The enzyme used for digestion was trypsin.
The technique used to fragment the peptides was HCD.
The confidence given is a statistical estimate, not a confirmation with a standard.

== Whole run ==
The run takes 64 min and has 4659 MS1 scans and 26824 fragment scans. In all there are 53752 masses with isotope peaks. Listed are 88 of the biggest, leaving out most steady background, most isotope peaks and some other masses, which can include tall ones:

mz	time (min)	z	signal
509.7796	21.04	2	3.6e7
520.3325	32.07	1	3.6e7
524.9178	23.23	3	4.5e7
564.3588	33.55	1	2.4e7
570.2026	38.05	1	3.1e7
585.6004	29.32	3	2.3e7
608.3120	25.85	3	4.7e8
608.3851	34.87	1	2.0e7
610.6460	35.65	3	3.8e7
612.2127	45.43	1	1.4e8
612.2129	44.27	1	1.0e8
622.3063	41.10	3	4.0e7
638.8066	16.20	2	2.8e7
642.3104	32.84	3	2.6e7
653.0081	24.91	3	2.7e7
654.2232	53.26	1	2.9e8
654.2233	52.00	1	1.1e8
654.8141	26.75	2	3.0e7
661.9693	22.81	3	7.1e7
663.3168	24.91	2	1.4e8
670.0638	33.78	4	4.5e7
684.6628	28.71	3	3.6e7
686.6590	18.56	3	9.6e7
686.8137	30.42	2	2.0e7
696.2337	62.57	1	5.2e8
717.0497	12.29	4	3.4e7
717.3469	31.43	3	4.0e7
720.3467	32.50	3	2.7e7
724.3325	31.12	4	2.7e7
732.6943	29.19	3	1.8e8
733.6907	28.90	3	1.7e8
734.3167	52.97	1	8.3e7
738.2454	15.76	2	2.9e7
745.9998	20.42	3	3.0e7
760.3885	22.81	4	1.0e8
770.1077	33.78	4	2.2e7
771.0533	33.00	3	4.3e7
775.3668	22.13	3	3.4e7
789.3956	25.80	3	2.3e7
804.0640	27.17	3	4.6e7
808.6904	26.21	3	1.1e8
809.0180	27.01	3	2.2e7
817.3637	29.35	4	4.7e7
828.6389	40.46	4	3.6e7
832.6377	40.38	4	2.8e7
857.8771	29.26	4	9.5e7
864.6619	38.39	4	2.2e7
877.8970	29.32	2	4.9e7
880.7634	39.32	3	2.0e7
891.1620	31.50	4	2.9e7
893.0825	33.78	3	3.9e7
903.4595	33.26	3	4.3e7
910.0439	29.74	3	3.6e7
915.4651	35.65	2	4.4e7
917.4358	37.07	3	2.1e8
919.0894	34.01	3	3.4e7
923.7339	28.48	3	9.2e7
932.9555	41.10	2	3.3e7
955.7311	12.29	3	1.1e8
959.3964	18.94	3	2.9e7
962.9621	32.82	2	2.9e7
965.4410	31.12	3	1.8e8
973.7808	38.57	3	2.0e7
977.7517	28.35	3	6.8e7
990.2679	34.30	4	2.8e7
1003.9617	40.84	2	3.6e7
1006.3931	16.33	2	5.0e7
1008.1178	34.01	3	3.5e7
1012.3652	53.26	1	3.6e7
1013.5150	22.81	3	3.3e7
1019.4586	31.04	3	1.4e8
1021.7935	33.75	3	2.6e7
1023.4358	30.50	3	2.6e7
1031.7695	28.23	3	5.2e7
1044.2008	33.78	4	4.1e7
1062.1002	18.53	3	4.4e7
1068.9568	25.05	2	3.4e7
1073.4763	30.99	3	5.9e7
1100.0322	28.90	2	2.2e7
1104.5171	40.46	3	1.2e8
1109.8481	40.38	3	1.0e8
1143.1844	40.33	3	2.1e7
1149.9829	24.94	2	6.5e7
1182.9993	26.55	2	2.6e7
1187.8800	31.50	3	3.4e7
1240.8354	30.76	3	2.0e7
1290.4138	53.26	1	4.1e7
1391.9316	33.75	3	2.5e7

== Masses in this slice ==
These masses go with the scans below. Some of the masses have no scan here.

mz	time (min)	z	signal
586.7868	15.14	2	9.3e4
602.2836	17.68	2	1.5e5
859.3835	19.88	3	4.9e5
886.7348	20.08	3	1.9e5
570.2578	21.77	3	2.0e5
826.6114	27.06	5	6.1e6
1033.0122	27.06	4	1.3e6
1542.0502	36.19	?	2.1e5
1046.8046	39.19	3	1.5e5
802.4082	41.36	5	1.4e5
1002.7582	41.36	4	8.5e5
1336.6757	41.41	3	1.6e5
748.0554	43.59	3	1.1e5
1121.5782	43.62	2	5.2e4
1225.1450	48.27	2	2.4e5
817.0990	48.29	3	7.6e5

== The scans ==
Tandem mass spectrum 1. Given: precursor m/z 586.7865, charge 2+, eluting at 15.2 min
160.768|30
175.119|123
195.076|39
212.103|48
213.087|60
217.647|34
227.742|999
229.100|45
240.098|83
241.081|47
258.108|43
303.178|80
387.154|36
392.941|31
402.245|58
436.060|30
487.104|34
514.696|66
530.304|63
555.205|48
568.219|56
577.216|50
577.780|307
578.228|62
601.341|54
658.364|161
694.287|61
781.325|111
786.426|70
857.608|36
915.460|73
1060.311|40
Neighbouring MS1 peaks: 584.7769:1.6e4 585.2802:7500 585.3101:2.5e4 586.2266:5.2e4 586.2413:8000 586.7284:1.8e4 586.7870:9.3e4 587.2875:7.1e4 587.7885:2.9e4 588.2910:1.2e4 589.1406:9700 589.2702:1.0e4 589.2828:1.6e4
Rank 1: QEEQGAQVQR
Certainty: 0.99
Peak labels: y1 (175.119); b2-H2O (240.098); b2-NH3 (241.081); b2 (258.108); y2 (303.178); b3 (387.154); y3 (402.245); y4 (530.304); b5-NH3 (555.205); parent-H2O 2+ (577.780); y5 (601.341); y6 (658.364); y7 (786.426); y8 (915.460)

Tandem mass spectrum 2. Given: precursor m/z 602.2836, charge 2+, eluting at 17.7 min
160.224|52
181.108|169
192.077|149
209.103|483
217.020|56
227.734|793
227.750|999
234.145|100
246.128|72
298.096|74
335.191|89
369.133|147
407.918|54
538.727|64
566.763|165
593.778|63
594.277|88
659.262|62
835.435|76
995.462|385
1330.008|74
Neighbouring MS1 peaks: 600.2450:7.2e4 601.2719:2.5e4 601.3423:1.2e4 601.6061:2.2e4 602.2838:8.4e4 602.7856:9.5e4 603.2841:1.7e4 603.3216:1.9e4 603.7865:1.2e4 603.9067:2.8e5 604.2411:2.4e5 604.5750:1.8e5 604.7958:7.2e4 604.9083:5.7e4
Rank 1: AHC(+57.02)IQQMTSK
Certainty: 0.99
Peak labels: a2 (181.108); b2 (209.103); y2 (234.145); y3 (335.191); b3 (369.133); y9 2+ (566.763); y7 (835.435); y8 (995.462)

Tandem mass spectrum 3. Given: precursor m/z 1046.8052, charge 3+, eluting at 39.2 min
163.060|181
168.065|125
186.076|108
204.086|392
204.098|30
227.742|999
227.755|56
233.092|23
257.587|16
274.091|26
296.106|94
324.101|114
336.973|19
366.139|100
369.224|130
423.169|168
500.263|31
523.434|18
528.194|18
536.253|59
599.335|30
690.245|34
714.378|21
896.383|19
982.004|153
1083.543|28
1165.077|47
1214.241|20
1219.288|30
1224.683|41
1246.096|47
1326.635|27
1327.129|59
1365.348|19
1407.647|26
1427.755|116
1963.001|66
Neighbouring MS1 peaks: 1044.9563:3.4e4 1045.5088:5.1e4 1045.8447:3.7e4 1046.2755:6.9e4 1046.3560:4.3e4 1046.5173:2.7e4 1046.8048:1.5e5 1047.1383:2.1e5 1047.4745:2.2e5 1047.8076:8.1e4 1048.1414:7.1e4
Rank 1: C(+57.02)YVIPLN(+1378.48)TSIVMPPR
Certainty: 0.90
Peak labels: HexNAc-2H2O oxonium (168.065); HexNAc-H2O oxonium (186.076); HexNAc oxonium (204.086); a2 (296.106); b2 (324.101); HexHexNAc oxonium (366.139); y3 (369.224); b3 (423.169); y4 (500.263); Hex2HexNAc oxonium (528.194); b4 (536.253); y5 (599.335); Y1 2+ (982.004); Y2 2+ (1083.543); y11 (1224.683); Y1 (1963.001)

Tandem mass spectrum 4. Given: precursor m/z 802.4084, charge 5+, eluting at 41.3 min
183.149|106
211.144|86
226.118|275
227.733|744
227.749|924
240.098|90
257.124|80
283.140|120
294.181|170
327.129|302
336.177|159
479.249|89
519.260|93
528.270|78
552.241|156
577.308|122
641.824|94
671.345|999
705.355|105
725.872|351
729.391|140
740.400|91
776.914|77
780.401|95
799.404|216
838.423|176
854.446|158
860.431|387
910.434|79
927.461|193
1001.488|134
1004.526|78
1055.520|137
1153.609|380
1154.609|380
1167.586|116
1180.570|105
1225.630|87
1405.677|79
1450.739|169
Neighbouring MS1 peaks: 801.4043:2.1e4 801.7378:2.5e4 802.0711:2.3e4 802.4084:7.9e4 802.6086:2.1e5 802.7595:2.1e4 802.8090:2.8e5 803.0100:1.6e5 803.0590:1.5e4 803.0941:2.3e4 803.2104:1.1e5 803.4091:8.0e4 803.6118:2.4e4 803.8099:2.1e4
Rank 1: KLPENFMPPVPITSPIMNPGGDPQPQGLQQQPSASGPR
Certainty: 0.90
Peak labels: internal LP-CO (183.149); internal LP (211.144); internal PQ (226.118); internal QQ (257.124); internal PQG (283.140); internal PPV (294.181); internal PGGD (327.129); y7 2+ (336.177); b8 2+ (479.249); b9-NH3 2+ (519.260); internal PGGDPQ (552.241); b10 2+ (577.308); y7 (671.345); y14 2+ (725.872); b6 (729.391); y8 (799.404); y16 2+ (838.423); b7 (860.431); y9-NH3 (910.434); y9 (927.461); y20 2+ (1001.488); y10 (1055.520); b10 (1153.609); b10 iso1 (1154.609); y23 2+ (1180.570); y12 (1225.630); y14 (1450.739)

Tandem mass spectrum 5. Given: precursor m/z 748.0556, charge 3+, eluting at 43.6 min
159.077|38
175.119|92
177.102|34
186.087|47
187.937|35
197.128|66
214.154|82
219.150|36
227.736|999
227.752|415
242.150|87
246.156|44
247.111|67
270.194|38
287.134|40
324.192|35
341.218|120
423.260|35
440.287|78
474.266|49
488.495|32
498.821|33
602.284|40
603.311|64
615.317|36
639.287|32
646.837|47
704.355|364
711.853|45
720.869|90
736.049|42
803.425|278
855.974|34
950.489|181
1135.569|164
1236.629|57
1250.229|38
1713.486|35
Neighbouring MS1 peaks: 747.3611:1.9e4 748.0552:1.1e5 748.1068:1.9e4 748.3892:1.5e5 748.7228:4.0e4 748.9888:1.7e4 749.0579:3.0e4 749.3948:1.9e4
Rank 1: QLVVFGASGFTGQFVTEEVAR
Certainty: 0.99
Peak labels: internal AS (159.077); y1 (175.119); internal GQ (186.087); a2 (214.154); b2 (242.150); y2 (246.156); internal TGQ (287.134); b3-NH3 (324.192); b3 (341.218); b4-NH3 (423.260); b4 (440.287); y4 (474.266); y5 (603.311); y6 (704.355); y13-H2O 2+ (711.853); y7 (803.425); y8 (950.489); y10 (1135.569); y11 (1236.629)

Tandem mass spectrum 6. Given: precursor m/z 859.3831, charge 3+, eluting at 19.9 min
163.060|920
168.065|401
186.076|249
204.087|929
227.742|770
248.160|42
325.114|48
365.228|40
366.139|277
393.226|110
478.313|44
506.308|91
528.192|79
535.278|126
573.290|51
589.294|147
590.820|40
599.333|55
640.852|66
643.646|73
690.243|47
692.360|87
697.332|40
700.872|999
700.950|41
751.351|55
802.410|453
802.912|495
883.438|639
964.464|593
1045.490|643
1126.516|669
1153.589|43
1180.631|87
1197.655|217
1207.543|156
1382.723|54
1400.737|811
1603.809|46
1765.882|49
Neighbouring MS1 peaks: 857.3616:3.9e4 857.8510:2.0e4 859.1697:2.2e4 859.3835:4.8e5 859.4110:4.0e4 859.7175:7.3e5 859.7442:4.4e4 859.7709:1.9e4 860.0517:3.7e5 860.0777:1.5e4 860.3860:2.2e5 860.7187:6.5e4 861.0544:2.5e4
Rank 1: VGVHIN(+1378.48)TTQTK
Certainty: 0.90
Peak labels: HexNAc-2H2O oxonium (168.065); HexNAc-H2O oxonium (186.076); HexNAc oxonium (204.087); y2 (248.160); a4 (365.228); HexHexNAc oxonium (366.139); b4 (393.226); a5 (478.313); b5 (506.308); Hex2HexNAc oxonium (528.192); Y2 3+ (535.278); Y3 3+ (589.294); Y0 2+ (599.333); y6 (692.360); Y5 3+ (697.332); Y1 2+ (700.872); Y2 2+ (802.410); Y2 2+ iso1 (802.912); Y3 2+ (883.438); Y4 2+ (964.464); Y5 2+ (1045.490); Y0 (1197.655); Y1 (1400.737); Y2 (1603.809); Y3 (1765.882)

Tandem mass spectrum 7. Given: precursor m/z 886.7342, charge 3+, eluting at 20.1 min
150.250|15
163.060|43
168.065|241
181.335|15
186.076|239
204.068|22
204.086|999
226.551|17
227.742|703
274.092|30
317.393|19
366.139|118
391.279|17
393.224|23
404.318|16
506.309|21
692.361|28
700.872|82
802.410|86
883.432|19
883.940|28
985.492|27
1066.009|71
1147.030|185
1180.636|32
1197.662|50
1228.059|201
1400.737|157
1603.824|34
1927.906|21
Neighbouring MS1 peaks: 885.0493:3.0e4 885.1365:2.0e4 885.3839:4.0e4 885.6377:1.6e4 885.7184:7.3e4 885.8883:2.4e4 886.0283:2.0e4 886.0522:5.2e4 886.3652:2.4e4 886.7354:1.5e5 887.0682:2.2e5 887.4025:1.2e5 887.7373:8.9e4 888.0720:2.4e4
Rank 1: VGVHIN(+1460.53)TTQTK
Certainty: 0.90
Peak labels: HexNAc-2H2O oxonium (168.065); HexNAc-H2O oxonium (186.076); HexNAc oxonium (204.086); HexHexNAc oxonium (366.139); b4 (393.224); b5 (506.309); y6 (692.361); Y1 2+ (700.872); Y2 2+ (802.410); Y3 2+ (883.432); Y3 2+ iso1 (883.940); Y0 (1197.662); Y1 (1400.737); Y2 (1603.824); Y4 (1927.906)

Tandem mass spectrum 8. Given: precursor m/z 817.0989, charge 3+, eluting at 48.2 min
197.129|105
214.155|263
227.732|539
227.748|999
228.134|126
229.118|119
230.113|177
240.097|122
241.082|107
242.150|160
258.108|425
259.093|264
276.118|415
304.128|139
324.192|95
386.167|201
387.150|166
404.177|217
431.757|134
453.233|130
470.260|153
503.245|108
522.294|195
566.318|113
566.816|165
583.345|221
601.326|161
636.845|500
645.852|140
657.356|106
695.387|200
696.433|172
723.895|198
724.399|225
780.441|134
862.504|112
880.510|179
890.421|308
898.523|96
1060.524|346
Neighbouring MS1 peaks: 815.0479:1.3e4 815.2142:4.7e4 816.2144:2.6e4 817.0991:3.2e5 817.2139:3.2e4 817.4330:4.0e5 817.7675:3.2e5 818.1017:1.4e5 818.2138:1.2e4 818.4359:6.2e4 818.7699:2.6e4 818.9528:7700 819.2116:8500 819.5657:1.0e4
Rank 1: QIVEILTTYASAVGIGTTQVQQE
Certainty: 0.90
Peak labels: a2 (214.155); internal QV (228.134); internal VE (229.118); internal TQ (230.113); b2 (242.150); y2-H2O (258.108); y2-NH3 (259.093); y2 (276.118); b3-NH3 (324.192); y3-H2O (386.167); y3-NH3 (387.150); y3 (404.177); b4-NH3 (453.233); b4 (470.260); y4 (503.245); b5-NH3 (566.318); b5 (583.345); b6 (696.433); b8-H2O (880.510); y8 (890.421); b8 (898.523); y10 (1060.524)

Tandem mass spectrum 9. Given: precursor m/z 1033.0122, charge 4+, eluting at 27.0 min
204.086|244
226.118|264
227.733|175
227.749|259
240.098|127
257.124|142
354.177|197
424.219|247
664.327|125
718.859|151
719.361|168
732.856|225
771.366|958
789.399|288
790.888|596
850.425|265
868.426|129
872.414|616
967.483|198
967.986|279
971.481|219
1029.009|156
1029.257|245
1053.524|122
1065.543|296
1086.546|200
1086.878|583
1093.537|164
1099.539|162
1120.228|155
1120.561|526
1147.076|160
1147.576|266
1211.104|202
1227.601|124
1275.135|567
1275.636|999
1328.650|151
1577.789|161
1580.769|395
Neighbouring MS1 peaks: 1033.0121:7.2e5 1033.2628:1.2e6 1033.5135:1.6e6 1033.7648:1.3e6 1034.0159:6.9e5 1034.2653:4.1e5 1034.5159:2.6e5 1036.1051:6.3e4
Rank 1: RPTEQQQPQPHHIPTSAPVYQQPQQQQVTPSYGGYK
Certainty: 0.90
Peak labels: internal QP (226.118); internal QQ (257.124); internal QQP (354.177); y4 (424.219); b11 2+ (664.327); b12 2+ (732.856); y7 (771.366); b13 2+ (789.399); y14 2+ (790.888); b22 3+ (850.425); b7 (868.426); y8 (872.414); b17 2+ (967.483); b17 2+ iso1 (967.986); y9 (971.481); b27 3+ (1053.524); b19 2+ (1065.543); b28 3+ (1086.546); b28 3+ iso1 (1086.878); b9 (1093.537); y10 (1099.539); b29 3+ (1120.228); b29 3+ iso1 (1120.561); b20 2+ (1147.076); b20 2+ iso1 (1147.576); b21 2+ (1211.104); y11 (1227.601); b22 2+ (1275.135); b22 2+ iso1 (1275.636); b13 (1577.789); y14 (1580.769)

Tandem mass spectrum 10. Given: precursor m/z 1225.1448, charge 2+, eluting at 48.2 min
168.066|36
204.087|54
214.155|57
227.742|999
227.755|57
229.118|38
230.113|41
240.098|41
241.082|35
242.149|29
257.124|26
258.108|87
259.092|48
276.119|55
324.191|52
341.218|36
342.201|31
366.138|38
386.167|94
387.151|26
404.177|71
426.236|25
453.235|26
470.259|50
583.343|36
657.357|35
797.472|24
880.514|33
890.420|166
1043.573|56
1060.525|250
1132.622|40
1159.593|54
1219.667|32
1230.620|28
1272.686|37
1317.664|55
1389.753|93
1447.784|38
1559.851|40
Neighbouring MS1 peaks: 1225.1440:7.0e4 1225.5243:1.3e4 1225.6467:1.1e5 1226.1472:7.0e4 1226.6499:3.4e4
The same neutral mass as scan 8, at another charge and at about the same time. Recurring here: scan 8's b2, b4, b5, y2, y3, y8 and y10.
Rank 1: QIVEILTTYASAVGIGTTQVQQE
Certainty: 0.99
Peak labels: a2 (214.155); internal VE (229.118); internal TQ (230.113); b2 (242.149); internal QQ (257.124); y2-H2O (258.108); y2-NH3 (259.092); y2 (276.119); b3-NH3 (324.191); b3 (341.218); internal IVE (342.201); y3-H2O (386.167); y3-NH3 (387.151); y3 (404.177); b4-NH3 (453.235); b4 (470.259); b5 (583.343); b7 (797.472); b8-H2O (880.514); y8 (890.420); b9-H2O (1043.573); y10 (1060.525); b10 (1132.622); y11 (1159.593); b11 (1219.667); y12 (1230.620); b12-H2O (1272.686); y13 (1317.664); b13 (1389.753); b15 (1559.851)

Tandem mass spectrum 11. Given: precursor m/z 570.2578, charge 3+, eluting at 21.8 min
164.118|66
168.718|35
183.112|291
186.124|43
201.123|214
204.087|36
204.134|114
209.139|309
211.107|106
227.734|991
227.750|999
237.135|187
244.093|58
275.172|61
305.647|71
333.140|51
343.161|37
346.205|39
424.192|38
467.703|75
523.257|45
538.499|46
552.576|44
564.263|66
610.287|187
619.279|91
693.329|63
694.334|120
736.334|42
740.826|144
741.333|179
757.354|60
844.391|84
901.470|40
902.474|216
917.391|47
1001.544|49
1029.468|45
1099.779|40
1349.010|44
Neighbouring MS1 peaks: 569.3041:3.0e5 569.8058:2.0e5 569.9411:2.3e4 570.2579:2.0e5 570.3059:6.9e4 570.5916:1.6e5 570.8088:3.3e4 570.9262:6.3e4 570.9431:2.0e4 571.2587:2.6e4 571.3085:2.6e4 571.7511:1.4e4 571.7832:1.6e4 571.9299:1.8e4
Rank 1: EVDQAHGQSFSSSAMK
Certainty: 0.90
Peak labels: a2 (201.123); b2-H2O (211.107); y6 2+ (305.647); internal SSSA (333.140); internal VDQ (343.161); b8-H2O 2+ (424.192); b9-H2O 2+ (467.703); y5 (523.257); parent-H2O 3+ (564.263); y6 (610.287); y12 2+ (619.279); y14 2+ (740.826); y14 2+ iso1 (741.333); y7 (757.354); y8 (844.391); y10 (1029.468)

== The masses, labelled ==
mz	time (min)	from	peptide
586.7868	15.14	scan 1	QEEQGAQVQR
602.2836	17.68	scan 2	AHC(+57.02)IQQMTSK
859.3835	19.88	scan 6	VGVHIN(+1378.48)TTQTK
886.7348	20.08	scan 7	VGVHIN(+1460.53)TTQTK
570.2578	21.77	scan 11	EVDQAHGQSFSSSAMK
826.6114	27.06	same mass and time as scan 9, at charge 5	RPTEQQQPQPHHIPTSAPVYQQPQQQQVTPSYGGYK
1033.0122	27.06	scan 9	RPTEQQQPQPHHIPTSAPVYQQPQQQQVTPSYGGYK
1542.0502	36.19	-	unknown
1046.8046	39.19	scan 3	C(+57.02)YVIPLN(+1378.48)TSIVMPPR
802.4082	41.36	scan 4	KLPENFMPPVPITSPIMNPGGDPQPQGLQQQPSASGPR
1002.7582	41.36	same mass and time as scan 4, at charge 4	KLPENFMPPVPITSPIMNPGGDPQPQGLQQQPSASGPR
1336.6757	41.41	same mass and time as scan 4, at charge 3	KLPENFMPPVPITSPIMNPGGDPQPQGLQQQPSASGPR
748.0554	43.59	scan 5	QLVVFGASGFTGQFVTEEVAR
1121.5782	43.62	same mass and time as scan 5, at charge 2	QLVVFGASGFTGQFVTEEVAR
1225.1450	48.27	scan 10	QIVEILTTYASAVGIGTTQVQQE
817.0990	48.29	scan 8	QIVEILTTYASAVGIGTTQVQQE